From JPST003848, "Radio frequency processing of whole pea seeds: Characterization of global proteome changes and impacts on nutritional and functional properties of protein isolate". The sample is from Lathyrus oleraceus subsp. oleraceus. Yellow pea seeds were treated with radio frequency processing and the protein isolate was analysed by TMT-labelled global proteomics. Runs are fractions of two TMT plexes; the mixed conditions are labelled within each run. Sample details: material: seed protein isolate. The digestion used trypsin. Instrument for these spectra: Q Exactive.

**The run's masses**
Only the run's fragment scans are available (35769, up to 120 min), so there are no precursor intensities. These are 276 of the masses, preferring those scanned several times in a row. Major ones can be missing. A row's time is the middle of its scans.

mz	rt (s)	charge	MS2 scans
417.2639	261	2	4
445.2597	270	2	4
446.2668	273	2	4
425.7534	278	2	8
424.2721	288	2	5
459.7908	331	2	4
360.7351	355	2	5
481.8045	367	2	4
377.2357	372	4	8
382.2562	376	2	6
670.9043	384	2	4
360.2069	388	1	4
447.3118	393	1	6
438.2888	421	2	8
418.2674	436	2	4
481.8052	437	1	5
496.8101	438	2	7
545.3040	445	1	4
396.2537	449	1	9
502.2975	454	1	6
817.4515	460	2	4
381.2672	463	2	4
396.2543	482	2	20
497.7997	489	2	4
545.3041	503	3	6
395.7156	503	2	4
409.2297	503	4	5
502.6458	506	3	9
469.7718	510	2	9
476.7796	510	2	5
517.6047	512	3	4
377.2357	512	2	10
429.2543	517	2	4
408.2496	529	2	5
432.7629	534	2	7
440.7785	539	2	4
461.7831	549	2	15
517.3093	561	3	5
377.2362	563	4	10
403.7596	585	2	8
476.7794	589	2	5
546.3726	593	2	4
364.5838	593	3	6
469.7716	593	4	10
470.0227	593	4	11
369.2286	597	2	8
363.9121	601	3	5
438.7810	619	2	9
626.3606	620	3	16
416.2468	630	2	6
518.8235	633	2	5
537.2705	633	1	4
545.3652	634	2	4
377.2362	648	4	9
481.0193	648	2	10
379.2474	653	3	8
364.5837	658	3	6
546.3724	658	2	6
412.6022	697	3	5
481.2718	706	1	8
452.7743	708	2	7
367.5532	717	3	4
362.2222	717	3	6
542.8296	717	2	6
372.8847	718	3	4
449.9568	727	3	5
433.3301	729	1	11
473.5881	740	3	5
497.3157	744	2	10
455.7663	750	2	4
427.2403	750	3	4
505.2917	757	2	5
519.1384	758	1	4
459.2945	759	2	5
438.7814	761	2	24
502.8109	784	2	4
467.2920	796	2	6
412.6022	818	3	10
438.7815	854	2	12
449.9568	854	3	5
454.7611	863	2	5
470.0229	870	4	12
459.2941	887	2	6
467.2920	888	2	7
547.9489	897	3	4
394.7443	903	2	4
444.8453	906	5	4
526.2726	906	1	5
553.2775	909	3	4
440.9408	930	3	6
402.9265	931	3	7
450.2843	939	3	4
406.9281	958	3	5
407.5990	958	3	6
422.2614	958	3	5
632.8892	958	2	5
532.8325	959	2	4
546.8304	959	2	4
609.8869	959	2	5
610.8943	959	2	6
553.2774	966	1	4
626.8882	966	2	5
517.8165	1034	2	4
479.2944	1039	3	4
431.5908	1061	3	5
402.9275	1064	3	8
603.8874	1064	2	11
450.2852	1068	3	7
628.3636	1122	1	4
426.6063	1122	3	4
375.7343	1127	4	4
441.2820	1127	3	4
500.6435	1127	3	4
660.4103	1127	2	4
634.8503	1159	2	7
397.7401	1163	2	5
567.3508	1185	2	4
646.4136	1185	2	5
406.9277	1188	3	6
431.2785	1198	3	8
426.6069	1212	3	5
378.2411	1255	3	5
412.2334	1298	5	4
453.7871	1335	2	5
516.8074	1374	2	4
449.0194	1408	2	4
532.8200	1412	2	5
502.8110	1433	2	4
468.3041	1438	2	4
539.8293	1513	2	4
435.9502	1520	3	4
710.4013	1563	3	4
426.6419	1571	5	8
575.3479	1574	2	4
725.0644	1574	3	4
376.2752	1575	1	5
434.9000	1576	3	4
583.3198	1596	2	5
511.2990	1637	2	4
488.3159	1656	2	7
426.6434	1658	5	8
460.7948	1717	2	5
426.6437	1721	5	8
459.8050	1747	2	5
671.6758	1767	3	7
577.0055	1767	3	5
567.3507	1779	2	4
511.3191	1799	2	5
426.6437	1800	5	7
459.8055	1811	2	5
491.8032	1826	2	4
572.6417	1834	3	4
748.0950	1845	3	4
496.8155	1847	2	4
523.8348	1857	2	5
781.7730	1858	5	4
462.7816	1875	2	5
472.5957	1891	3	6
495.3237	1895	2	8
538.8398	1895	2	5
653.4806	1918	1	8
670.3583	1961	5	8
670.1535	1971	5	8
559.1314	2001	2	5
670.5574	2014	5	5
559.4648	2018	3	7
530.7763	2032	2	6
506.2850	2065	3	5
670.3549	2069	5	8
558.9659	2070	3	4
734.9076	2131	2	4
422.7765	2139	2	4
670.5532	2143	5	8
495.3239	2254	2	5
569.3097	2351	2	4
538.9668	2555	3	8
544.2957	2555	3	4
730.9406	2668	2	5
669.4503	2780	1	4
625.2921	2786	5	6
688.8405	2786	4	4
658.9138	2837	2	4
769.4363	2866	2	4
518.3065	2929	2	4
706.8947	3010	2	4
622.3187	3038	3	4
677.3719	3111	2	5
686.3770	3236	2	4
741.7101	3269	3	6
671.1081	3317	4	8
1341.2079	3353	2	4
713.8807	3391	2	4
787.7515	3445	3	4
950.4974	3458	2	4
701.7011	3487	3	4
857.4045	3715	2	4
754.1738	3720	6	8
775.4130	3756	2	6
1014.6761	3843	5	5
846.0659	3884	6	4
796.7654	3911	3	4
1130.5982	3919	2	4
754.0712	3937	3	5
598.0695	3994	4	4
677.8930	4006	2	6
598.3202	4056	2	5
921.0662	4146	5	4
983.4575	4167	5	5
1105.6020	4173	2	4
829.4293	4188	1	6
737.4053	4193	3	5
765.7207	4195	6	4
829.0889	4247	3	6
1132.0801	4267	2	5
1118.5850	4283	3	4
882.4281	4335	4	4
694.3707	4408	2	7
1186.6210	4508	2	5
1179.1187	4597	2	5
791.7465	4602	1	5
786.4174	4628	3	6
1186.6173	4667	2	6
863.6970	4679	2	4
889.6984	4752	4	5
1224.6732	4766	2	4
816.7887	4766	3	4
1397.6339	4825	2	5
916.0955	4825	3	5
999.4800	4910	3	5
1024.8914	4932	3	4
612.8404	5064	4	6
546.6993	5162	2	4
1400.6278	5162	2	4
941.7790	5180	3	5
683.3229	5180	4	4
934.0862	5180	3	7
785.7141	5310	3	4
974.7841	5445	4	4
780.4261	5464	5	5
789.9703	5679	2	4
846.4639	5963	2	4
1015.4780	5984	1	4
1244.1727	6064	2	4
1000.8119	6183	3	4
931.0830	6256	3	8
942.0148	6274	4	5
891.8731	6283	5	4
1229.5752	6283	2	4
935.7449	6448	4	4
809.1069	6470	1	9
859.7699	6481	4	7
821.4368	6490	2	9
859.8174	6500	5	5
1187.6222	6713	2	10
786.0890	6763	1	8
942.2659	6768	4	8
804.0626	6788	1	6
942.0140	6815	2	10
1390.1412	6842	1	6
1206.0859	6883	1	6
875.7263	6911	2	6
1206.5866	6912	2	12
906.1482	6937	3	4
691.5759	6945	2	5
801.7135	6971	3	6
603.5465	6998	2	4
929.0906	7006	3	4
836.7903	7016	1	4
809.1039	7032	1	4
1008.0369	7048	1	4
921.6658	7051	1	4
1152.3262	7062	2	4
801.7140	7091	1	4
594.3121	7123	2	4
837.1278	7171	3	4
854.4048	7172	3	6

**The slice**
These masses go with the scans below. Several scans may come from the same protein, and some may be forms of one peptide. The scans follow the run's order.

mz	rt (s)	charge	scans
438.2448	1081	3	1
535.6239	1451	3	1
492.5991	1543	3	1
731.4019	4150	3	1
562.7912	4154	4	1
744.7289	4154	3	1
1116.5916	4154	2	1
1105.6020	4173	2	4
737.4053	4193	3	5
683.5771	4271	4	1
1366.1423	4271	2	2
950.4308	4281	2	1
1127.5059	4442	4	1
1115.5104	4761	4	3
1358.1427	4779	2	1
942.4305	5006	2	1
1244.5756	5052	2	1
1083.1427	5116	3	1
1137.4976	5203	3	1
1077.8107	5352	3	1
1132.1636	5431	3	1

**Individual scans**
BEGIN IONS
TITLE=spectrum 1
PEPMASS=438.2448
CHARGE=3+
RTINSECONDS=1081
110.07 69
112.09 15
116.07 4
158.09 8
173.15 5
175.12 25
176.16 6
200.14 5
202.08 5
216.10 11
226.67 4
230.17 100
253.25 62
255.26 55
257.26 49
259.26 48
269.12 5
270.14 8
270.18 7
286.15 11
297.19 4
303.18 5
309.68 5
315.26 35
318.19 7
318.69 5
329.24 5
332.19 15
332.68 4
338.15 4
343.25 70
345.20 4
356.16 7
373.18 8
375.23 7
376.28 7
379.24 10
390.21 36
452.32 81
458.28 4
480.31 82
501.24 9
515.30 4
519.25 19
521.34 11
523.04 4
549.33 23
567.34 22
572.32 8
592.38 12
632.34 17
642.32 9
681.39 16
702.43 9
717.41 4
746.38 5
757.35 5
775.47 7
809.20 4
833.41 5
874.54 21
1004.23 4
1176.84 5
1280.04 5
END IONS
Peak identities: 110.07 -> immonium H | 112.09 -> immonium R-NH3 | 158.09 -> y1-NH3 | 175.12 -> y1 | 202.08 -> int(SN) | 216.10 -> int(SQ) | 230.17 -> tag ion | 286.15 -> y2-NH3 | 303.18 -> y2 | 315.26 -> a1 | 332.19 -> b4-H2O++ | 332.68 -> b4-NH3++ | 343.25 -> b1 | 373.18 -> y3-NH3 | 390.21 -> y3 | 452.32 -> a2 | 480.31 -> b2 | 501.24 -> y4-H2O | 519.25 -> y4 | 549.33 -> b3-H2O | 567.34 -> b3 | 632.34 -> y5 | 681.39 -> b4 | 746.38 -> y6 | 833.41 -> y7
Best candidate: [+229.1629]-IHSNLESQR (0.99)
Source protein: Cupin type-1 domain-containing protein (KIW84_024656, A0A9D5BCZ9)

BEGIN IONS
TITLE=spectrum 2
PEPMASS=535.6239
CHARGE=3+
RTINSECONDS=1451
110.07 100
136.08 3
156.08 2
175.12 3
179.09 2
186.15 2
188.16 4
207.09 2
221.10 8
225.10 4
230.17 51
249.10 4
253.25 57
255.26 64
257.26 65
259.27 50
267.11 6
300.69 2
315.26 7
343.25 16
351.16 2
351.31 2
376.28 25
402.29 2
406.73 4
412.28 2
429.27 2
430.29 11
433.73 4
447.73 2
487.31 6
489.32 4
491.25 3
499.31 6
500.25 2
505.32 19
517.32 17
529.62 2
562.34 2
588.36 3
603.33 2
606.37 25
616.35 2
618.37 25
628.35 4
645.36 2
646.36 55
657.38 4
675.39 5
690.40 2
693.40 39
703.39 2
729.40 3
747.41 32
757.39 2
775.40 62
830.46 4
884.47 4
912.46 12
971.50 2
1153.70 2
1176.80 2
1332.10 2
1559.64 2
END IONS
Peak identities: 110.07 -> immonium H | 207.09 -> int(HS-H2O) | 225.10 -> int(HS) | 230.17 -> tag ion | 249.10 -> int(EH-H2O) | 267.11 -> int(EH) | 315.26 -> a1 | 343.25 -> b1 | 376.28 -> y1 | 402.29 -> a2 | 406.73 -> y5-H2O++ | 412.28 -> b2-H2O | 430.29 -> b2 | 447.73 -> b6-H2O++ | 487.31 -> y2-H2O | 489.32 -> a3 | 491.25 -> b7-H2O++ | 499.31 -> b3-H2O | 500.25 -> b7++ | 505.32 -> y2 | 517.32 -> b3 | 529.62 -> parent-H2O+++ | 588.36 -> y3-H2O | 606.37 -> y3 | 618.37 -> a4 | 628.35 -> b4-H2O | 646.36 -> b4 | 675.39 -> y4-H2O | 693.40 -> y4 | 747.41 -> a5 | 757.39 -> b5-H2O | 775.40 -> b5 | 830.46 -> y5 | 884.47 -> a6 | 912.46 -> b6
Best candidate: [+229.1629]-LSSEEHSTEK[+229.1629] (0.99)
Source protein: Cupin type-1 domain-containing protein (KIW84_024656, A0A9D5BCZ9)

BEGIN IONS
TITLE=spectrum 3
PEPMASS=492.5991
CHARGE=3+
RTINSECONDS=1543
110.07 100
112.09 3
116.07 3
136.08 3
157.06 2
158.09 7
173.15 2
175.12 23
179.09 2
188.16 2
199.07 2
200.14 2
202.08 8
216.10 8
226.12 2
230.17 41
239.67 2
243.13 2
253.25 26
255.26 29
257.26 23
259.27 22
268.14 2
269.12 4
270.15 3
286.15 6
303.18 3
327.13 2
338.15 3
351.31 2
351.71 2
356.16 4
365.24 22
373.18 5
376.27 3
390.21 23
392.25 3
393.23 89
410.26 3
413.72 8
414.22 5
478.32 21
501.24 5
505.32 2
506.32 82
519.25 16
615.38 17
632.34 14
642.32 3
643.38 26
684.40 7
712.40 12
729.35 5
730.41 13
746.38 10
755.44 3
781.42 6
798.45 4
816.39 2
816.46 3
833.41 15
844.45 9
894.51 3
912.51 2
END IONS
Relative to scan 1, the neutral mass is about 163.06 Da heavier. Recurring here: that scan's y1, y2, y3, y4, y5, y6 and y7. Moved by the same mass: that scan's b1 to 506.32 (b2 here), b2 to 643.38 (b3 here), b3 to 730.41 (b4 here), b4 to 844.45 (b5 here).
Peak identities: 110.07 -> immonium H | 112.09 -> immonium R-NH3 | 136.08 -> immonium Y | 158.09 -> y1-NH3 | 175.12 -> y1 | 202.08 -> int(SN) | 216.10 -> int(SQ) | 230.17 -> tag ion | 243.13 -> int(LE) | 286.15 -> y2-NH3 | 303.18 -> y2 | 365.24 -> a1 | 373.18 -> y3-NH3 | 390.21 -> y3 | 393.23 -> b1 | 413.72 -> b5-H2O++ | 414.22 -> b5-NH3++ | 478.32 -> a2 | 501.24 -> y4-H2O | 506.32 -> b2 | 519.25 -> y4 | 615.38 -> a3 | 632.34 -> y5 | 643.38 -> b3 | 712.40 -> b4-H2O | 729.35 -> y6-NH3 | 730.41 -> b4 | 746.38 -> y6 | 816.39 -> y7-NH3 | 816.46 -> a5 | 833.41 -> y7 | 844.45 -> b5
Best candidate: [+229.1629]-YIHSNLESQR (0.99)
Source protein: Cupin type-1 domain-containing protein (KIW84_024656, A0A9D5BCZ9)

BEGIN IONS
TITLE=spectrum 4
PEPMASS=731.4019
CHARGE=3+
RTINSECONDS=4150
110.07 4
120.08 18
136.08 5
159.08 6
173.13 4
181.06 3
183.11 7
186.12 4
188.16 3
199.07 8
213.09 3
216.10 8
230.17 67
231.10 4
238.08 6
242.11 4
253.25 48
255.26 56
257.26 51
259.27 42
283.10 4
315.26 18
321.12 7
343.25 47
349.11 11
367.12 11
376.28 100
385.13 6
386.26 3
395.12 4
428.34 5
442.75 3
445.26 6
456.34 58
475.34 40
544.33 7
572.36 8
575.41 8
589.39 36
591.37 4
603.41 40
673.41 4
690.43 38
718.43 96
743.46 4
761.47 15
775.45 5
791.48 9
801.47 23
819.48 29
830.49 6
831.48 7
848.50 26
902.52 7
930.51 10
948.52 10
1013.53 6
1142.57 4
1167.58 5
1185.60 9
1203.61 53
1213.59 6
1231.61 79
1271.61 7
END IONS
Peak identities: 120.08 -> immonium F | 159.08 -> int(SA) | 213.09 -> int(TE-H2O) | 216.10 -> int(TN) | 230.17 -> tag ion | 231.10 -> int(TE) | 315.26 -> a1 | 343.25 -> b1 | 376.28 -> y1 | 385.13 -> int(TED[-18.0106]G) | 428.34 -> a2 | 456.34 -> b2 | 475.34 -> y2 | 572.36 -> y3-NH3 | 575.41 -> a3 | 589.39 -> y3 | 603.41 -> b3 | 673.41 -> y4-NH3 | 690.43 -> y4 | 718.43 -> b4 | 743.46 -> y5-H2O | 761.47 -> y5 | 791.48 -> a5 | 801.47 -> b5-H2O | 819.48 -> b5 | 830.49 -> y6-H2O | 831.48 -> y6-NH3 | 848.50 -> y6 | 930.51 -> b6-H2O | 948.52 -> b6 | 1203.61 -> a9 | 1213.59 -> b9-H2O | 1231.61 -> b9
Best candidate: [+229.1629]-ILFDTED[-18.0106]GEISATNVK[+229.1629] (0.60); alternatively [+229.1629]-ILFDTEDGE[-18.0106]ISATNVK[+229.1629] (0.25)
Source protein: Cupin type-1 domain-containing protein (KIW84_024656, A0A9D5BCZ9)

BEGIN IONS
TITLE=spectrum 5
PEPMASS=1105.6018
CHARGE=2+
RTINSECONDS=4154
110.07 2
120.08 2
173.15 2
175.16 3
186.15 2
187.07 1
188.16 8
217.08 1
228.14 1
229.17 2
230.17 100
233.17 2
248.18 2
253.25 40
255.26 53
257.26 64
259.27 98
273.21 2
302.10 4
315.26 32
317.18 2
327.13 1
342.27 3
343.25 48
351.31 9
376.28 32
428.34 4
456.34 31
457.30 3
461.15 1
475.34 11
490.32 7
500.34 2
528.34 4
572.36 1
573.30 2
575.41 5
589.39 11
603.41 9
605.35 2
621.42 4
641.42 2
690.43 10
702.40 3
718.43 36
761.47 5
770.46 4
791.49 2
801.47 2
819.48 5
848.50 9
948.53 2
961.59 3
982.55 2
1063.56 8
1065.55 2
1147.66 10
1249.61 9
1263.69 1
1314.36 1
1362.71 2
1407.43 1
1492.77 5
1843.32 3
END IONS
Peak identities: 120.08 -> immonium F | 230.17 -> tag ion | 302.10 -> int(EDG) | 315.26 -> a1 | 343.25 -> b1 | 376.28 -> y1 | 428.34 -> a2 | 456.34 -> b2 | 461.15 -> int(DTED) | 475.34 -> y2 | 572.36 -> y3-NH3 | 575.41 -> a3 | 589.39 -> y3 | 603.41 -> b3 | 690.43 -> y4 | 718.43 -> b4 | 761.47 -> y5 | 791.49 -> a5 | 801.47 -> b5-H2O | 819.48 -> b5 | 848.50 -> y6 | 948.53 -> b6 | 961.59 -> y7 | 1063.56 -> b7 | 1147.66 -> y9 | 1249.61 -> b9 | 1362.71 -> b10 | 1492.77 -> y12
Best candidate: [+229.1629]-ILFDTEDGEISATNVK[+229.1629] (0.99)
Source protein: Cupin type-1 domain-containing protein (KIW84_024656, A0A9D5BCZ9)

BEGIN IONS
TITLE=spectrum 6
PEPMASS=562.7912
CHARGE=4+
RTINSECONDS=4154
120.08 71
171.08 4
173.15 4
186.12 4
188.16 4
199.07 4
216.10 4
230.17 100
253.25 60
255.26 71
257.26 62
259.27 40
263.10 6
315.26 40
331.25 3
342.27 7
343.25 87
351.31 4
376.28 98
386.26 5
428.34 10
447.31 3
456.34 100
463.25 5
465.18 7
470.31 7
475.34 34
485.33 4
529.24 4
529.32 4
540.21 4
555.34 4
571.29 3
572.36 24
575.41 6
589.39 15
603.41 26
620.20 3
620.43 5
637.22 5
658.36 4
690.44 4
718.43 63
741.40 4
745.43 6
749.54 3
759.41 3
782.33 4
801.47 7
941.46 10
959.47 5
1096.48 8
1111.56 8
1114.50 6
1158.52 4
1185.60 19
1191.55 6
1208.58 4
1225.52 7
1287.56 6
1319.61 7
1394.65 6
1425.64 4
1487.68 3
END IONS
Compared with scan 5, this peptide measures about 37.95 Da heavier. Recurring here: scan 5's b1, b2, b3, b4, y1, y2, y3 and y4. Moved by the same mass: scan 5's b9 to 1287.56.
Peak identities: 120.08 -> immonium F | 216.10 -> int(TN) | 230.17 -> tag ion | 263.10 -> int(FD) | 315.26 -> a1 | 343.25 -> b1 | 376.28 -> y1 | 428.34 -> a2 | 456.34 -> b2 | 475.34 -> y2 | 572.36 -> y3-NH3 | 575.41 -> a3 | 589.39 -> y3 | 603.41 -> b3 | 690.44 -> y4 | 718.43 -> b4 | 801.47 -> b5-H2O | 1158.52 -> b8 | 1287.56 -> b9 | 1487.68 -> b11
Best candidate: [+229.1629]-ILFDTEDGEISATNVK[+229.1629] plus a calcium ion in place of two protons (+37.947 Da), site not determined (0.90)
Source protein: Cupin type-1 domain-containing protein (KIW84_024656, A0A9D5BCZ9)

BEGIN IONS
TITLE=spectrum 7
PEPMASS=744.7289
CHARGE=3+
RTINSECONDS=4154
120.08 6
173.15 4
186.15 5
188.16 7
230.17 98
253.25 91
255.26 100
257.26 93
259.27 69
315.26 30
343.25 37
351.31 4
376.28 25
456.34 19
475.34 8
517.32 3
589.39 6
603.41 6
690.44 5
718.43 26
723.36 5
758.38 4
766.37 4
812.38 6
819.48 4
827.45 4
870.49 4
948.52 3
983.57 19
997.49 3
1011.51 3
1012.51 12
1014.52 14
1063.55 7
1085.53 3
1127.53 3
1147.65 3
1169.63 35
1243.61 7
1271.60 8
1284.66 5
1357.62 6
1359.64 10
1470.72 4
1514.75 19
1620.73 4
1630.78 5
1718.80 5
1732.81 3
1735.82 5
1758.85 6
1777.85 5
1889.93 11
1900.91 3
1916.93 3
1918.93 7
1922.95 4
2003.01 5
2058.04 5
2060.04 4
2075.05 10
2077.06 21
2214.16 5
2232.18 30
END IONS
Compared with scan 5, the neutral mass is about 21.98 Da heavier. Shared peaks include scan 5's b4, b5, b6, b7, y1, y2, y3 and y4. Shifted by that mass: that scan's b9 to 1271.60, y9 to 1169.63, y12 to 1514.75.
Peak identities: 120.08 -> immonium F | 230.17 -> tag ion | 315.26 -> a1 | 343.25 -> b1 | 376.28 -> y1 | 456.34 -> b2 | 475.34 -> y2 | 589.39 -> y3 | 603.41 -> b3 | 690.44 -> y4 | 718.43 -> b4 | 819.48 -> b5 | 948.52 -> b6 | 1063.55 -> b7 | 1169.63 -> y9 | 1243.61 -> a9 | 1271.60 -> b9 | 1284.66 -> y10 | 1514.75 -> y12 | 1758.85 -> y14-H2O | 1889.93 -> y15 | 2232.18 -> parent
Best candidate: [+229.1629]-ILFDTEDGEISATNVK[+229.1629] with a sodium ion in place of a proton (+21.982 Da) (unlocalised) (0.90)
Source protein: Cupin type-1 domain-containing protein (KIW84_024656, A0A9D5BCZ9)

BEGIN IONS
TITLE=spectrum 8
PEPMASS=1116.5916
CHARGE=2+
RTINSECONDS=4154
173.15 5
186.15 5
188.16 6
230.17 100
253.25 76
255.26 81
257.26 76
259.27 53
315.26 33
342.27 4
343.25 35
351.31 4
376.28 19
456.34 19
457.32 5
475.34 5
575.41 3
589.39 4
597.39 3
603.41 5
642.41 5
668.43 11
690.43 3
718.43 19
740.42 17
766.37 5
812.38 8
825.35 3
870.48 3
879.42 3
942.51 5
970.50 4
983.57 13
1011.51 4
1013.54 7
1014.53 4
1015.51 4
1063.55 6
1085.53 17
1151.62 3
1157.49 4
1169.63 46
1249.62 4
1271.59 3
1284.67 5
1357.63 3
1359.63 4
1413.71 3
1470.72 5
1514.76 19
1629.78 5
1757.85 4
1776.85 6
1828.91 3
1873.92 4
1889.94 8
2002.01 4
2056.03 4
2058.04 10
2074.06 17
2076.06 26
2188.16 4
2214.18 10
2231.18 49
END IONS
Same neutral mass and time as scan 7, whose b9, y2, y3, y4, y9, y10, y12 and y15 recur. So this is probably the same peptide, though this scan can't settle it alone.
Peak identities: none made
Best candidate: not identified

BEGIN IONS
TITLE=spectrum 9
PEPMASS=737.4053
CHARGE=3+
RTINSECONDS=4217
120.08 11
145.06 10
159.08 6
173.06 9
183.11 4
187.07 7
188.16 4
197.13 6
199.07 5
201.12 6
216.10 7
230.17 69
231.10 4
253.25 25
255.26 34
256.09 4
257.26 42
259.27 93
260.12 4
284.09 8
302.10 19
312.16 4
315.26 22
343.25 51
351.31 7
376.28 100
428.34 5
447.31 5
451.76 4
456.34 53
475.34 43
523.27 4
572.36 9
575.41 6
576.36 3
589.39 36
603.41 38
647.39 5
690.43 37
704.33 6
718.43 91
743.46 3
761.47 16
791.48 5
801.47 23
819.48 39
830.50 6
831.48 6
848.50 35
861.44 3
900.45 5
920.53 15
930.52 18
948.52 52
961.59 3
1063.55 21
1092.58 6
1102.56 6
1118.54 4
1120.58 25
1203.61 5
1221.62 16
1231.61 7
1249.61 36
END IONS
Same neutral mass as scan 5, in a different charge state. The peaks in common include that scan's b9, y1, y2, y3, y4, y5, y6 and y7.
Peak identities: 120.08 -> immonium F | 145.06 -> int(DG-CO) | 159.08 -> int(SA) | 173.06 -> int(DG) | 183.11 -> int(IS-H2O) | 187.07 -> int(GE) | 201.12 -> int(IS) | 216.10 -> int(TN) | 230.17 -> tag ion | 231.10 -> int(TE) | 260.12 -> int(SAT) | 284.09 -> int(EDG-H2O) | 302.10 -> int(EDG) | 315.26 -> a1 | 343.25 -> b1 | 376.28 -> y1 | 428.34 -> a2 | 456.34 -> b2 | 475.34 -> y2 | 572.36 -> y3-NH3 | 575.41 -> a3 | 589.39 -> y3 | 603.41 -> b3 | 690.43 -> y4 | 718.43 -> b4 | 743.46 -> y5-H2O | 761.47 -> y5 | 791.48 -> a5 | 801.47 -> b5-H2O | 819.48 -> b5 | 830.50 -> y6-H2O | 831.48 -> y6-NH3 | 848.50 -> y6 | 920.53 -> a6 | 930.52 -> b6-H2O | 948.52 -> b6 | 961.59 -> y7 | 1063.55 -> b7 | 1092.58 -> a8 | 1102.56 -> b8-H2O | 1120.58 -> b8 | 1221.62 -> a9 | 1231.61 -> b9-H2O | 1249.61 -> b9
Best candidate: [+229.1629]-ILFDTEDGEISATNVK[+229.1629] (0.99)
Source protein: Cupin type-1 domain-containing protein (KIW84_024656, A0A9D5BCZ9)

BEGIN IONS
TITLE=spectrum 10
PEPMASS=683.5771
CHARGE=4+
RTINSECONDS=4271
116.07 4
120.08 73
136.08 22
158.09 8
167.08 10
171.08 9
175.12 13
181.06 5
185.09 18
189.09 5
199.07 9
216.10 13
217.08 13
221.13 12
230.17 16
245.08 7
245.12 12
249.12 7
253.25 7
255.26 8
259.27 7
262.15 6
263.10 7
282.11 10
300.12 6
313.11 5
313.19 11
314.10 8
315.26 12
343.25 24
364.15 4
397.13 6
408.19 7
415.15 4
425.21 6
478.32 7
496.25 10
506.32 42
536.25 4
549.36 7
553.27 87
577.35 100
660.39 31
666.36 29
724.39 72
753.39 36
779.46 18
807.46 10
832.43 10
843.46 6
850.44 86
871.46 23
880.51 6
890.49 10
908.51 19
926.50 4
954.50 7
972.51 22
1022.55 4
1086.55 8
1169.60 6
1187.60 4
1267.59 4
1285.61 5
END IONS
Peak identities: 120.08 -> immonium F | 136.08 -> immonium Y | 158.09 -> y1-NH3 | 167.08 -> int(PS-H2O) | 171.08 -> int(ST-H2O) | 175.12 -> y1 | 185.09 -> int(PS) | 189.09 -> int(ST) | 199.07 -> int(TD-H2O) | 216.10 -> int(TN) | 217.08 -> int(TD) | 221.13 -> int(FT-CO) | 230.17 -> tag ion | 245.08 -> int(DE) | 245.12 -> y2-NH3 | 249.12 -> int(FT) | 262.15 -> y2 | 263.10 -> int(FD) | 282.11 -> int(DPS-H2O) | 300.12 -> int(DPS) | 315.26 -> a1 | 343.25 -> b1 | 364.15 -> int(TFD) | 408.19 -> y3-NH3 | 425.21 -> y3 | 478.32 -> a2 | 496.25 -> y4 | 506.32 -> b2 | 536.25 -> y5-NH3 | 549.36 -> a3 | 553.27 -> y5 | 577.35 -> b3 | 660.39 -> b4-CH4SO | 666.36 -> y6 | 724.39 -> b4 | 753.39 -> y7 | 807.46 -> b5-CH4SO | 832.43 -> y8-H2O | 843.46 -> a5 | 850.44 -> y8 | 871.46 -> b5 | 908.51 -> b6-CH4SO | 954.50 -> b6-H2O | 972.51 -> b6 | 1022.55 -> b7-CH4SO | 1086.55 -> b7 | 1187.60 -> b8 | 1285.61 -> b9-NH3
Best candidate: [+229.1629]-IYAM[+15.9949]FTNTDESTFDPSIGAYSR (0.99)
Source protein: Cupin type-1 domain-containing protein (KIW84_024656, A0A9D5BCZ9)

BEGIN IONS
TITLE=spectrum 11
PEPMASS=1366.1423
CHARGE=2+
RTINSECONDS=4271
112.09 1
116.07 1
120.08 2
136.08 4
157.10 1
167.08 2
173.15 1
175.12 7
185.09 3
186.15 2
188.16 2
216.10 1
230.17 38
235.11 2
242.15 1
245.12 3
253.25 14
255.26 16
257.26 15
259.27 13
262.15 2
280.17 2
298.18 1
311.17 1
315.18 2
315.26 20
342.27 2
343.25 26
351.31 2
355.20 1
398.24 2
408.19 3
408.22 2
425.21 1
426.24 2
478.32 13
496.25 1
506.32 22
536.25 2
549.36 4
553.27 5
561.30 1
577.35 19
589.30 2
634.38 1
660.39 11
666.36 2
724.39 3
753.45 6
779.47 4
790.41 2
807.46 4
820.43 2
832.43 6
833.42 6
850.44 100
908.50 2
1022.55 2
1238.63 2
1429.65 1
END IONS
The same neutral mass as scan 10, at another charge and at about the same time. Recurring here: scan 10's b4, y1, y2, y3, y4, y5, y6 and y8.
Peak identities: 112.09 -> immonium R-NH3 | 120.08 -> immonium F | 136.08 -> immonium Y | 157.10 -> int(PS-CO) | 167.08 -> int(PS-H2O) | 175.12 -> y1 | 185.09 -> int(PS) | 216.10 -> int(TN) | 230.17 -> tag ion | 235.11 -> int(YA) | 242.15 -> int(IGA) | 245.12 -> y2-NH3 | 262.15 -> y2 | 280.17 -> int(PSI-H2O) | 298.18 -> int(PSI) | 315.26 -> a1 | 343.25 -> b1 | 355.20 -> int(PSIG) | 408.19 -> y3-NH3 | 425.21 -> y3 | 426.24 -> int(PSIGA) | 478.32 -> a2 | 496.25 -> y4 | 506.32 -> b2 | 536.25 -> y5-NH3 | 549.36 -> a3 | 553.27 -> y5 | 577.35 -> b3 | 589.30 -> int(PSIGAY) | 660.39 -> b4-CH4SO | 666.36 -> y6 | 724.39 -> b4 | 807.46 -> b5-CH4SO | 832.43 -> y8-H2O | 833.42 -> y8-NH3 | 850.44 -> y8 | 908.50 -> b6-CH4SO | 1022.55 -> b7-CH4SO | 1429.65 -> y13
Best candidate: [+229.1629]-IYAM[+15.9949]FTNTDESTFDPSIGAYSR (0.99)
Source protein: Cupin type-1 domain-containing protein (KIW84_024656, A0A9D5BCZ9)

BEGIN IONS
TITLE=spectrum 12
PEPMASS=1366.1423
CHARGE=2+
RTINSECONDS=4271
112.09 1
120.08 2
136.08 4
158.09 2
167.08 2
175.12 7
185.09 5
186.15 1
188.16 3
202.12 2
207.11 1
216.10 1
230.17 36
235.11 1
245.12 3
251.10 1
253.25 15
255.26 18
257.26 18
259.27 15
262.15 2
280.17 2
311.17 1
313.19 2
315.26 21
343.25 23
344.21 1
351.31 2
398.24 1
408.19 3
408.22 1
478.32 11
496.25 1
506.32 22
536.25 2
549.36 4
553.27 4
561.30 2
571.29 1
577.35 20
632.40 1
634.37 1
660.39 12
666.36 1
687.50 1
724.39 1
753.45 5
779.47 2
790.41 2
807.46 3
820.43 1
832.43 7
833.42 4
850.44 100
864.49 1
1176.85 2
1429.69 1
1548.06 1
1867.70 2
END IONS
Same precursor as scan 11 and at about the same time. The peaks in common include that scan's b3, b4, y1, y2, y4, y5, y6 and y8.
Peak identities: 112.09 -> immonium R-NH3 | 120.08 -> immonium F | 136.08 -> immonium Y | 158.09 -> y1-NH3 | 167.08 -> int(PS-H2O) | 175.12 -> y1 | 185.09 -> int(PS) | 207.11 -> int(YA-CO) | 216.10 -> int(TN) | 230.17 -> tag ion | 235.11 -> int(YA) | 245.12 -> y2-NH3 | 251.10 -> int(YS) | 262.15 -> y2 | 315.26 -> a1 | 343.25 -> b1 | 408.19 -> y3-NH3 | 478.32 -> a2 | 496.25 -> y4 | 506.32 -> b2 | 536.25 -> y5-NH3 | 549.36 -> a3 | 553.27 -> y5 | 577.35 -> b3 | 660.39 -> b4-CH4SO | 666.36 -> y6 | 724.39 -> b4 | 807.46 -> b5-CH4SO | 832.43 -> y8-H2O | 833.42 -> y8-NH3 | 850.44 -> y8
Best candidate: [+229.1629]-IYAM[+15.9949]FTNTDESTFDPSIGAYSR (0.99)
Source protein: Cupin type-1 domain-containing protein (KIW84_024656, A0A9D5BCZ9)

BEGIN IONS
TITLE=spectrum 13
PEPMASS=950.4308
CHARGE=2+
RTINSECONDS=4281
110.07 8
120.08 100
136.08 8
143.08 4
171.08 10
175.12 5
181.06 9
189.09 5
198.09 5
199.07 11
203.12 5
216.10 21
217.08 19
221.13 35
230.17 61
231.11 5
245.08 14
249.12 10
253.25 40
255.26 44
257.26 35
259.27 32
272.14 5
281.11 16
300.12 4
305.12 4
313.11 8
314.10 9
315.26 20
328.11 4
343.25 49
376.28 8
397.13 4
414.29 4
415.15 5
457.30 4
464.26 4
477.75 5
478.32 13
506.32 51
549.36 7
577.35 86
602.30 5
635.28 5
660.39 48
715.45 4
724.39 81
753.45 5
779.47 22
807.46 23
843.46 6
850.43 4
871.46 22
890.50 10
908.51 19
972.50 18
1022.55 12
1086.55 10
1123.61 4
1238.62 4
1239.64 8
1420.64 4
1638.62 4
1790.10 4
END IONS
Compared with scan 11, the neutral mass is about 831.42 Da lighter. The peaks in common include that scan's b1, b2, b3 and b4.
Peak identities: 120.08 -> immonium F | 136.08 -> immonium Y | 171.08 -> int(ST-H2O) | 189.09 -> int(ST) | 198.09 -> int(TN-H2O) | 199.07 -> int(TD-H2O) | 216.10 -> int(TN) | 217.08 -> int(TD) | 221.13 -> int(FT-CO) | 230.17 -> tag ion | 231.11 -> int(FT-H2O) | 245.08 -> int(DE) | 249.12 -> int(FT) | 281.11 -> y2 | 315.26 -> a1 | 343.25 -> b1 | 478.32 -> a2 | 506.32 -> b2 | 549.36 -> a3 | 577.35 -> b3 | 660.39 -> b4-CH4SO | 724.39 -> b4 | 807.46 -> b5-CH4SO | 843.46 -> a5 | 871.46 -> b5 | 908.51 -> b6-CH4SO | 972.50 -> b6 | 1022.55 -> b7-CH4SO | 1086.55 -> b7 | 1238.62 -> b9-CH4SO
Best candidate: [+229.1629]-IYAM[+15.9949]FTNTDESTFD (0.99)
Source protein: Cupin type-1 domain-containing protein (KIW84_024656, A0A9D5BCZ9)

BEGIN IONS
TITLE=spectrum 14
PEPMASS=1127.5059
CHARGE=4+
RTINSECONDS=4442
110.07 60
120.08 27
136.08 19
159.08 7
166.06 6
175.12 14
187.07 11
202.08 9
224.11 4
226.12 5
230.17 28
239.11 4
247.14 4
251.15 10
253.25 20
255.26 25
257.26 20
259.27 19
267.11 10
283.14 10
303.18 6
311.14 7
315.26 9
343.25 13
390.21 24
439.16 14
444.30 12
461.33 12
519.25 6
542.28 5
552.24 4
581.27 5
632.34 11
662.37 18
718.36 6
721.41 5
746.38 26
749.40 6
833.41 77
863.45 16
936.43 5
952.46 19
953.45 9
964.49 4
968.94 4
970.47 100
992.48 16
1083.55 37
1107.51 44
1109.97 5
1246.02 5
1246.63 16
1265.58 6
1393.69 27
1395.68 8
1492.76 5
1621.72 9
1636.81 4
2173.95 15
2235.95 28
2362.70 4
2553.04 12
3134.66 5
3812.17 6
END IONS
Peak identities: 110.07 -> immonium H | 120.08 -> immonium F | 136.08 -> immonium Y | 159.08 -> int(GT) | 175.12 -> y1 | 187.07 -> int(EG) | 202.08 -> int(SN) | 230.17 -> tag ion | 239.11 -> int(HE-CO) | 251.15 -> int(IH) | 267.11 -> int(HE) | 283.14 -> int(FY-CO) | 303.18 -> y2 | 311.14 -> int(FY) | 315.26 -> a1 | 343.25 -> b1 | 390.21 -> y3 | 439.16 -> int(HEGD) | 444.30 -> b2 | 519.25 -> y4 | 542.28 -> y9++ | 632.34 -> y5 | 662.37 -> b3 | 721.41 -> a4 | 746.38 -> y6 | 749.40 -> b4 | 833.41 -> y7 | 863.45 -> b5 | 952.46 -> y8-H2O | 953.45 -> y8-NH3 | 964.49 -> a6 | 970.47 -> y8 | 992.48 -> b6 | 1083.55 -> y9 | 1107.51 -> b7 | 1109.97 -> b18-H2O++ | 1246.63 -> y10 | 1265.58 -> b9 | 1393.69 -> y11 | 1492.76 -> y12 | 1621.72 -> y29++ | 1636.81 -> y14
Best candidate: [+229.1629]-LTW[+31.9898]SNEDGTGTM[+15.9949]DIHEGDVC[+45.9877]SLGEGSVFYIHSNLESQR (0.30); alternatively [+229.1629]-LTW[+31.9898]SNEDGTGTMDIH[+15.9949]EGDVC[+45.9877]SLGEGSVFYIHSNLESQR (0.10)
Source protein: Cupin type-1 domain-containing protein (KIW84_024656, A0A9D5BCZ9), if the peptide is right

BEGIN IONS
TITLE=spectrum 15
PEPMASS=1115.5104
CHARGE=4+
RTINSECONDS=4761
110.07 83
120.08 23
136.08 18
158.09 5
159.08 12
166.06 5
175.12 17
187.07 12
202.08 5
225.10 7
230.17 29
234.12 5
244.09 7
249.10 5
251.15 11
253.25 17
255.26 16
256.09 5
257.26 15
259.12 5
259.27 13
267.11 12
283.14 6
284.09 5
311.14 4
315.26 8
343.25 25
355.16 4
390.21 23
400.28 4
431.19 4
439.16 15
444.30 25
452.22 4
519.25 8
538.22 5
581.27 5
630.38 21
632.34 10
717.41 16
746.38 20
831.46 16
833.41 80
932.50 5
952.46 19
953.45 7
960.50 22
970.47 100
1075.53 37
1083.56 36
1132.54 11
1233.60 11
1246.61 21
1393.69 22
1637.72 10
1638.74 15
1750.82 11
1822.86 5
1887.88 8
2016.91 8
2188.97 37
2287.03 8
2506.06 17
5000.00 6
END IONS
Relative to scan 3, this peptide measures about 2983.24 Da heavier. The peaks in common include that scan's y1, y3, y4, y5, y6 and y7.
Peak identities: 110.07 -> immonium H | 120.08 -> immonium F | 136.08 -> immonium Y | 158.09 -> y1-NH3 | 175.12 -> y1 | 187.07 -> int(EG) | 202.08 -> int(SN) | 225.10 -> int(HS) | 230.17 -> tag ion | 244.09 -> int(NE) | 249.10 -> int(HE-H2O) | 251.15 -> int(IH) | 267.11 -> int(HE) | 283.14 -> int(FY-CO) | 311.14 -> int(FY) | 315.26 -> a1 | 343.25 -> b1 | 390.21 -> y3 | 439.16 -> int(HEGD) | 444.30 -> b2 | 452.22 -> int(IHSN) | 519.25 -> y4 | 630.38 -> b3 | 632.34 -> y5 | 717.41 -> b4 | 746.38 -> y6 | 831.46 -> b5 | 833.41 -> y7 | 932.50 -> a6 | 952.46 -> y8-H2O | 953.45 -> y8-NH3 | 960.50 -> b6 | 970.47 -> y8 | 1075.53 -> b7 | 1083.56 -> y9 | 1132.54 -> b8 | 1233.60 -> b9 | 1246.61 -> y10 | 1393.69 -> y11 | 1637.72 -> b13 | 1638.74 -> b13 isotope | 1750.82 -> b14 | 1822.86 -> y16 | 1887.88 -> b15 | 2016.91 -> b16 | 2188.97 -> b18 | 2506.06 -> b21-H2O
Best candidate: [+229.1629]-LTWSNEDGTGTMDIHEGDVC[+45.9877]SLGEGSVFYIHSNLESQR (0.90)
Source protein: Cupin type-1 domain-containing protein (KIW84_024656, A0A9D5BCZ9)

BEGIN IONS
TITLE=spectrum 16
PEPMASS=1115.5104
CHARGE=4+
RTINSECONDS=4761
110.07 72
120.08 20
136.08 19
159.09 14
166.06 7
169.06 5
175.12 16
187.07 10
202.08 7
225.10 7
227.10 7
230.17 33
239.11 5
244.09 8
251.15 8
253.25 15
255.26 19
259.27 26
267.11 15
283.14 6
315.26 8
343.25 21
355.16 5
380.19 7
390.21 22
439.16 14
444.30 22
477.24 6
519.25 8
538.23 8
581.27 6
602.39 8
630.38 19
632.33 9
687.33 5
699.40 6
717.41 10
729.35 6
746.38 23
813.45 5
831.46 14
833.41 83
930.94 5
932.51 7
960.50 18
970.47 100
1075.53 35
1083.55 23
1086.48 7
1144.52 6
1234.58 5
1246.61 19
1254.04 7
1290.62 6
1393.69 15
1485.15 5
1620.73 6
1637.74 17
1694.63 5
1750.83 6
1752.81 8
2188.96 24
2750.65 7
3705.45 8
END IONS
Same precursor as scan 15 and at about the same time. Shared peaks include that scan's y3, y4, y5, y6, y7, y8, y9 and y11.
Peak identities: 110.07 -> immonium H | 120.08 -> immonium F | 136.08 -> immonium Y | 169.06 -> int(EG-H2O) | 175.12 -> y1 | 187.07 -> int(EG) | 202.08 -> int(SN) | 225.10 -> int(HS) | 230.17 -> tag ion | 244.09 -> int(NE) | 251.15 -> int(IH) | 267.11 -> int(HE) | 315.26 -> a1 | 343.25 -> b1 | 380.19 -> int(IHE) | 390.21 -> y3 | 439.16 -> int(HEGD) | 444.30 -> b2 | 519.25 -> y4 | 602.39 -> a3 | 630.38 -> b3 | 632.33 -> y5 | 699.40 -> b4-H2O | 717.41 -> b4 | 729.35 -> y6-NH3 | 746.38 -> y6 | 813.45 -> b5-H2O | 831.46 -> b5 | 833.41 -> y7 | 932.51 -> a6 | 960.50 -> b6 | 970.47 -> y8 | 1075.53 -> b7 | 1083.55 -> y9 | 1144.52 -> b19++ | 1290.62 -> b10 | 1393.69 -> y11 | 1637.74 -> b13 | 1750.83 -> b14 | 2188.96 -> b18
Best candidate: [+229.1629]-LTWSNEDGTGTMDIHEGDVC[+45.9877]SLGEGSVFYIHSNLESQR (0.90)
Source protein: Cupin type-1 domain-containing protein (KIW84_024656, A0A9D5BCZ9)

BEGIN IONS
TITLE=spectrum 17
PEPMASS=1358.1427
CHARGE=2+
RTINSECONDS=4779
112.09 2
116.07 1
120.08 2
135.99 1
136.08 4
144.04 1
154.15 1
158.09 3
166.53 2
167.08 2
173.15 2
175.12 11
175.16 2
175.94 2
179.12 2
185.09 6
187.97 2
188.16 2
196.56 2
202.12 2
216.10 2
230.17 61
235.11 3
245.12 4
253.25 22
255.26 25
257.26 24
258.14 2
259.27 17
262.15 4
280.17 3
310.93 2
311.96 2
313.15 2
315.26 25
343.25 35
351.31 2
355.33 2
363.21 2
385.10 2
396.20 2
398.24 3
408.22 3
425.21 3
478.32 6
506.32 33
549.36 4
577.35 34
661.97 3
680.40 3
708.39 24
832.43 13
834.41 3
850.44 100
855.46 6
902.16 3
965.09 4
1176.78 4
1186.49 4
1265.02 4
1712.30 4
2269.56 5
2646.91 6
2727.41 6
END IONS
Against scan 11, the neutral mass is about 16.00 Da lighter. Shared peaks include that scan's b1, b2, b3, y1, y2, y3 and y8. Moved by the same mass: scan 11's b4 to 708.39.
Peak identities: 112.09 -> immonium R-NH3 | 120.08 -> immonium F | 136.08 -> immonium Y | 158.09 -> y1-NH3 | 167.08 -> int(PS-H2O) | 175.12 -> y1 | 185.09 -> int(PS) | 216.10 -> int(TN) | 230.17 -> tag ion | 235.11 -> int(YA) | 245.12 -> y2-NH3 | 258.14 -> int(SIG) | 262.15 -> y2 | 315.26 -> a1 | 343.25 -> b1 | 425.21 -> y3 | 478.32 -> a2 | 506.32 -> b2 | 549.36 -> a3 | 577.35 -> b3 | 680.40 -> a4 | 708.39 -> b4 | 832.43 -> y8-H2O | 850.44 -> y8 | 855.46 -> b5
Best candidate: [+229.1629]-IYAMFTNTDESTFDPSIGAYSR (0.90)
Source protein: Cupin type-1 domain-containing protein (KIW84_024656, A0A9D5BCZ9)

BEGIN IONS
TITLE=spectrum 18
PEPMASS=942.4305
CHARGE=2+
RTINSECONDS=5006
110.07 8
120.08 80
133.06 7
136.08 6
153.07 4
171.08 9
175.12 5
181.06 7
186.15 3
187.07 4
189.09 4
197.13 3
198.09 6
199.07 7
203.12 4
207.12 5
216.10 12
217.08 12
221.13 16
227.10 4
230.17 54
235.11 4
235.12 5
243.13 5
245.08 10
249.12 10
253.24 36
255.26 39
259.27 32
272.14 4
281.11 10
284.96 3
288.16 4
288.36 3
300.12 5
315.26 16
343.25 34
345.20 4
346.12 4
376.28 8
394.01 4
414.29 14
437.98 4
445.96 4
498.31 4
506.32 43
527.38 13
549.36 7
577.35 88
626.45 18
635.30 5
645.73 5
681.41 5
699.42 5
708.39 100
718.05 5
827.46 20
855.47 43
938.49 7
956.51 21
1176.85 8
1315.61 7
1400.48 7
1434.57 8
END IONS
Against scan 13, this peptide measures about 16.00 Da lighter. The peaks in common include that scan's b1, b2, b3 and y2. Shifted by that mass: that scan's b4 to 708.39, b5 to 855.47, b6 to 956.51.
Peak identities: 120.08 -> immonium F | 136.08 -> immonium Y | 171.08 -> int(ST-H2O) | 189.09 -> int(ST) | 198.09 -> int(TN-H2O) | 199.07 -> int(TD-H2O) | 216.10 -> int(TN) | 217.08 -> int(TD) | 221.13 -> int(FT-CO) | 230.17 -> tag ion | 235.11 -> int(YA) | 245.08 -> int(DE) | 249.12 -> int(FT) | 281.11 -> y2 | 315.26 -> a1 | 343.25 -> b1 | 346.12 -> int(TDE) | 506.32 -> b2 | 549.36 -> a3 | 577.35 -> b3 | 708.39 -> b4 | 827.46 -> a5 | 855.47 -> b5 | 938.49 -> b6-H2O | 956.51 -> b6
Best candidate: [+229.1629]-IYAMFTNTDESTFD (0.99)
Source protein: Cupin type-1 domain-containing protein (KIW84_024656, A0A9D5BCZ9)

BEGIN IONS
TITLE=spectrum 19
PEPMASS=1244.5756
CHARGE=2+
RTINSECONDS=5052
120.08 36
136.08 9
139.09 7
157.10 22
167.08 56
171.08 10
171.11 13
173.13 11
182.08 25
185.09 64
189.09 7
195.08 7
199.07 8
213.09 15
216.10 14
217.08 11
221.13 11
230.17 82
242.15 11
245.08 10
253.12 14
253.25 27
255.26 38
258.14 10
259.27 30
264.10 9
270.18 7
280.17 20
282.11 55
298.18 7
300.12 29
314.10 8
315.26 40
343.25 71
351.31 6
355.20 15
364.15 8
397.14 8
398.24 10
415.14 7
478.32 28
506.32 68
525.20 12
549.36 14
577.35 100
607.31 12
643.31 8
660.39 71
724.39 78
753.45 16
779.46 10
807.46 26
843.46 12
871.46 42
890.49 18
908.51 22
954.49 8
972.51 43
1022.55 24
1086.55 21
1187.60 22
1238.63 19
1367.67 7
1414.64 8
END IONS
Against scan 11, the neutral mass is about 243.13 Da lighter. Shared peaks include scan 11's b1, b2, b3 and b4. Moved by the same mass: scan 11's y3 to 182.08 (y1 here), y4 to 253.12 (y2 here), y8 to 607.31 (y6 here).
Peak identities: 120.08 -> immonium F | 136.08 -> immonium Y | 157.10 -> int(PS-CO) | 167.08 -> int(PS-H2O) | 171.08 -> int(ST-H2O) | 171.11 -> int(IG) | 182.08 -> y1 | 185.09 -> int(PS) | 189.09 -> int(ST) | 199.07 -> int(TD-H2O) | 213.09 -> int(DP) | 216.10 -> int(TN) | 217.08 -> int(TD) | 230.17 -> tag ion | 242.15 -> int(IGA) | 245.08 -> int(DE) | 253.12 -> y2 | 258.14 -> int(SIG) | 280.17 -> int(PSI-H2O) | 282.11 -> int(DPS-H2O) | 298.18 -> int(PSI) | 300.12 -> int(DPS) | 315.26 -> a1 | 343.25 -> b1 | 355.20 -> int(PSIG) | 364.15 -> int(TFD) | 478.32 -> a2 | 506.32 -> b2 | 549.36 -> a3 | 577.35 -> b3 | 607.31 -> y6 | 660.39 -> b4-CH4SO | 724.39 -> b4 | 807.46 -> b5-CH4SO | 843.46 -> a5 | 871.46 -> b5 | 908.51 -> b6-CH4SO | 954.49 -> b6-H2O | 972.51 -> b6 | 1022.55 -> b7-CH4SO | 1086.55 -> b7 | 1187.60 -> b8 | 1238.63 -> b9-CH4SO | 1367.67 -> b10-CH4SO | 1414.64 -> b10-NH3
Best candidate: [+229.1629]-IYAM[+15.9949]FTNTDESTFDPSIGAY (0.99)
Source protein: Cupin type-1 domain-containing protein (KIW84_024656, A0A9D5BCZ9)

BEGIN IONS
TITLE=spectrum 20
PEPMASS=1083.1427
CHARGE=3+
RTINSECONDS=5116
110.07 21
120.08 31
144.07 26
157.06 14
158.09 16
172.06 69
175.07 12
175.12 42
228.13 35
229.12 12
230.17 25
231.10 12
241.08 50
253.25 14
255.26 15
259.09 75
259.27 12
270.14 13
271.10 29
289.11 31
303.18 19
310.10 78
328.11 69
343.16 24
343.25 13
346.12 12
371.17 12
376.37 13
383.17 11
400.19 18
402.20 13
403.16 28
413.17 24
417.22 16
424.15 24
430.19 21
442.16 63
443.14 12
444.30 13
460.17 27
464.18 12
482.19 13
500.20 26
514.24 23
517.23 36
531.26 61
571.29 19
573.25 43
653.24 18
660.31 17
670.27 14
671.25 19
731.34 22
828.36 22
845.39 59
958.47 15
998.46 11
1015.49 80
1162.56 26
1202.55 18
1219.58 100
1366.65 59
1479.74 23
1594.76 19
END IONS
Peak identities: 110.07 -> immonium H | 120.08 -> immonium F | 230.17 -> tag ion | 343.25 -> b1 | 444.30 -> b2
Best candidate: [+229.1629]-LTWSNEDGTGTM[+15.9949]DIHEGDVC[+45.9877]SLGEGSVF (0.30); alternatively [+229.1629]-LTW[+15.9949]SNEDGTGTMDIHEGDVC[+45.9877]SLGEGSVF (0.05); alternatively [+229.1629]-LTWSNEDGTGTMDIH[+15.9949]EGDVC[+45.9877]SLGEGSVF (0.05)
Source protein: Cupin type-1 domain-containing protein (KIW84_024656, A0A9D5BCZ9), if the peptide is right

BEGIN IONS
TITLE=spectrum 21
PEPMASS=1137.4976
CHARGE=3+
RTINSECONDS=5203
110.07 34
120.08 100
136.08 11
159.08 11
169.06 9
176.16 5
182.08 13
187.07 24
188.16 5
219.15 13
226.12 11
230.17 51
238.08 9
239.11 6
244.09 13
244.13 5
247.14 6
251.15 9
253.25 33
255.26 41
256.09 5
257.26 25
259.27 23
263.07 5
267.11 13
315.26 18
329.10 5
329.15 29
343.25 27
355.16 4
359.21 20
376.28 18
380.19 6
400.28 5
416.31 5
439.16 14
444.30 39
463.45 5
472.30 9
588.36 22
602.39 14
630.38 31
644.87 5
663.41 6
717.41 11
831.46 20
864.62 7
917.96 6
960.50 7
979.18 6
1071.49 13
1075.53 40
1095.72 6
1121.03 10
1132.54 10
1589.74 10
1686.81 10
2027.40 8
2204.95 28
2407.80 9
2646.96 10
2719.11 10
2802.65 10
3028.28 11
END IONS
Against scan 15, this peptide measures about 1048.54 Da lighter. The peaks in common include scan 15's b1, b2, b3, b4, b5, b6, b7 and b8.
Peak identities: 110.07 -> immonium H | 120.08 -> immonium F | 136.08 -> immonium Y | 159.08 -> int(GT) | 169.06 -> int(EG-H2O) | 182.08 -> y1 | 187.07 -> int(EG) | 219.15 -> int(VF-CO) | 226.12 -> int(GSV-H2O) | 230.17 -> tag ion | 239.11 -> int(HE-CO) | 244.09 -> int(NE) | 244.13 -> int(GSV) | 247.14 -> int(VF) | 251.15 -> int(IH) | 263.07 -> int(M[+15.9949]D) | 267.11 -> int(HE) | 315.26 -> a1 | 329.15 -> y2 | 343.25 -> b1 | 380.19 -> int(IHE) | 416.31 -> a2 | 439.16 -> int(HEGD) | 444.30 -> b2 | 602.39 -> a3 | 630.38 -> b3 | 717.41 -> b4 | 831.46 -> b5 | 960.50 -> b6 | 1075.53 -> b7 | 1132.54 -> b8 | 1589.74 -> b13-CH4SO | 2204.95 -> b18
Best candidate: [+229.1629]-LTWSNEDGTGTM[+15.9949]DIHEGDVC[+45.9877]SLGEGSVFY (0.75); alternatively [+229.1629]-LTWSNEDGTGTMDIH[+15.9949]EGDVC[+45.9877]SLGEGSVFY (0.15)
Source protein: Cupin type-1 domain-containing protein (KIW84_024656, A0A9D5BCZ9)

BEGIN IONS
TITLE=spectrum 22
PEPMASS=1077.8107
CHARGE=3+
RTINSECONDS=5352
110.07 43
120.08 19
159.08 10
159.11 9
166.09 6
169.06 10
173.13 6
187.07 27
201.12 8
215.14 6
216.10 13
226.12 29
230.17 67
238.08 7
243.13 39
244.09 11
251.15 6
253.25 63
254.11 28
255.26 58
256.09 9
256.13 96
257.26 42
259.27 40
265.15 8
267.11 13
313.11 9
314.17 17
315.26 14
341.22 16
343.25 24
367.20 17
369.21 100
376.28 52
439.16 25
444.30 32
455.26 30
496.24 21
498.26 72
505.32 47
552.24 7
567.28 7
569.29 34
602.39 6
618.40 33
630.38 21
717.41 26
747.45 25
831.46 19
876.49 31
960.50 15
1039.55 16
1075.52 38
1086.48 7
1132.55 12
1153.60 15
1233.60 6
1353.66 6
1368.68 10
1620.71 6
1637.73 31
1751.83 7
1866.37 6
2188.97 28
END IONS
Against scan 15, the neutral mass is about 1227.60 Da lighter. The peaks in common include that scan's b4, b5, b6, b7, b8, b9, b13 and b18. Shifted by that mass: that scan's y11 to 166.09 (y1 here).
Peak identities: 110.07 -> immonium H | 120.08 -> immonium F | 166.09 -> y1 | 216.10 -> int(GTG) | 230.17 -> tag ion | 244.09 -> int(GEG) | 265.15 -> y2 | 315.26 -> a1 | 343.25 -> b1 | 439.16 -> int(HEGD) | 444.30 -> b2 | 602.39 -> a3 | 630.38 -> b3 | 717.41 -> b4 | 831.46 -> b5 | 960.50 -> b6 | 1075.52 -> b7 | 1132.55 -> b8 | 1233.60 -> b9 | 1620.71 -> b13-NH3 | 1637.73 -> b13 | 2188.97 -> b18
Best candidate: [+229.1629]-LTWSNEDGTGTMDIHEGDVC[+45.9877]SLGEGSVF (0.90)
Source protein: Cupin type-1 domain-containing protein (KIW84_024656, A0A9D5BCZ9)

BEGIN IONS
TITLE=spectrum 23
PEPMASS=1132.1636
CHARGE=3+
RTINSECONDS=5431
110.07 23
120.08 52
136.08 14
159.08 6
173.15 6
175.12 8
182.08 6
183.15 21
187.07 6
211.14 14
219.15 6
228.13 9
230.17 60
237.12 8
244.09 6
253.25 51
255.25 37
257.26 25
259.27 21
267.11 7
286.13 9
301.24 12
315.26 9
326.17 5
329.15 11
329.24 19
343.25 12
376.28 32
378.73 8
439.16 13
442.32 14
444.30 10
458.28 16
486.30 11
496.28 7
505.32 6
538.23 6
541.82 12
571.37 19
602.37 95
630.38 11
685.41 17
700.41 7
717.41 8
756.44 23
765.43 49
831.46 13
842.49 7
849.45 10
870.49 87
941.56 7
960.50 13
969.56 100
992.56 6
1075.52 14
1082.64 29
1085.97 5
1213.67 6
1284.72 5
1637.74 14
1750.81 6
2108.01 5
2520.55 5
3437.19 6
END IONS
Compared with scan 22, the neutral mass is about 163.06 Da heavier. Recurring here: that scan's b1, b2, b3, b4, b5, b6, b7 and b13. Moved by the same mass: that scan's y1 to 329.15 (y2 here).
Peak identities: 110.07 -> immonium H | 120.08 -> immonium F | 136.08 -> immonium Y | 182.08 -> y1 | 230.17 -> tag ion | 315.26 -> a1 | 329.15 -> y2 | 343.25 -> b1 | 444.30 -> b2 | 630.38 -> b3 | 717.41 -> b4 | 831.46 -> b5 | 960.50 -> b6 | 1075.52 -> b7 | 1085.97 -> b18-H2O++ | 1637.74 -> b13 | 1750.81 -> b14
Best candidate: [+229.1629]-LTWSNEDGTGTMDIHEGDVC[+45.9877]SLGEGSVFY (0.90)
Source protein: Cupin type-1 domain-containing protein (KIW84_024656, A0A9D5BCZ9)

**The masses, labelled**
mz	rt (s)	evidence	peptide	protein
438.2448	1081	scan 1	[+229.1629]-IHSNLESQR	Cupin type-1 domain-containing protein (A0A9D5BCZ9)
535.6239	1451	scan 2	[+229.1629]-LSSEEHSTEK[+229.1629]	Cupin type-1 domain-containing protein (A0A9D5BCZ9)
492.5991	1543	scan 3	[+229.1629]-YIHSNLESQR	Cupin type-1 domain-containing protein (A0A9D5BCZ9)
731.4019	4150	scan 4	[+229.1629]-ILFDTED[-18.0106]GEISATNVK[+229.1629] (site uncertain)	Cupin type-1 domain-containing protein (A0A9D5BCZ9)
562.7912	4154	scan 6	[+229.1629]-ILFDTEDGEISATNVK[+229.1629], carrying a calcium ion in place of two protons (+37.947 Da) at an undetermined site	Cupin type-1 domain-containing protein (A0A9D5BCZ9)
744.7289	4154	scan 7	[+229.1629]-ILFDTEDGEISATNVK[+229.1629] plus a sodium ion in place of a proton (+21.982 Da), site not determined	Cupin type-1 domain-containing protein (A0A9D5BCZ9)
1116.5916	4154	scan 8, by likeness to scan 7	[+229.1629]-ILFDTEDGEISATNVK[+229.1629] with a sodium ion in place of a proton (+21.982 Da); the site is not settled	Cupin type-1 domain-containing protein (A0A9D5BCZ9)
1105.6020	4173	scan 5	[+229.1629]-ILFDTEDGEISATNVK[+229.1629]	Cupin type-1 domain-containing protein (A0A9D5BCZ9)
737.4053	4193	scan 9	[+229.1629]-ILFDTEDGEISATNVK[+229.1629]	Cupin type-1 domain-containing protein (A0A9D5BCZ9)
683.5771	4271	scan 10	[+229.1629]-IYAM[+15.9949]FTNTDESTFDPSIGAYSR	Cupin type-1 domain-containing protein (A0A9D5BCZ9)
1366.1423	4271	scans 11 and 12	[+229.1629]-IYAM[+15.9949]FTNTDESTFDPSIGAYSR	Cupin type-1 domain-containing protein (A0A9D5BCZ9)
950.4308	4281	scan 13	[+229.1629]-IYAM[+15.9949]FTNTDESTFD	Cupin type-1 domain-containing protein (A0A9D5BCZ9)
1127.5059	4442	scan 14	[+229.1629]-LTW[+31.9898]SNEDGTGTM[+15.9949]DIHEGDVC[+45.9877]SLGEGSVFYIHSNLESQR (only a guess)	Cupin type-1 domain-containing protein (A0A9D5BCZ9), if the peptide is right
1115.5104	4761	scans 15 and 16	[+229.1629]-LTWSNEDGTGTMDIHEGDVC[+45.9877]SLGEGSVFYIHSNLESQR	Cupin type-1 domain-containing protein (A0A9D5BCZ9)
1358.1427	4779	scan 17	[+229.1629]-IYAMFTNTDESTFDPSIGAYSR	Cupin type-1 domain-containing protein (A0A9D5BCZ9)
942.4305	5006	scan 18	[+229.1629]-IYAMFTNTDESTFD	Cupin type-1 domain-containing protein (A0A9D5BCZ9)
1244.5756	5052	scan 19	[+229.1629]-IYAM[+15.9949]FTNTDESTFDPSIGAY	Cupin type-1 domain-containing protein (A0A9D5BCZ9)
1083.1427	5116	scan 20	[+229.1629]-LTWSNEDGTGTM[+15.9949]DIHEGDVC[+45.9877]SLGEGSVF (only a guess)	Cupin type-1 domain-containing protein (A0A9D5BCZ9), if the peptide is right
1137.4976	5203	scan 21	[+229.1629]-LTWSNEDGTGTM[+15.9949]DIHEGDVC[+45.9877]SLGEGSVFY (site uncertain)	Cupin type-1 domain-containing protein (A0A9D5BCZ9)
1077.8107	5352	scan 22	[+229.1629]-LTWSNEDGTGTMDIHEGDVC[+45.9877]SLGEGSVF	Cupin type-1 domain-containing protein (A0A9D5BCZ9)
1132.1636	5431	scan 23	[+229.1629]-LTWSNEDGTGTMDIHEGDVC[+45.9877]SLGEGSVFY	Cupin type-1 domain-containing protein (A0A9D5BCZ9)

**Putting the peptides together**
- Scans 1, 2, 3, 4, 5, 6, 7, 9, 10, 11, 12, 13, 15, 16, 17, 18, 19, 21, 22 and 23: 10 peptides of Cupin type-1 domain-containing protein (KIW84_024656, A0A9D5BCZ9). These scans cover residues 31-40, 54-69, 110-147 and 152-173 of its 822 residues. Scans 14 and 20 may belong here too.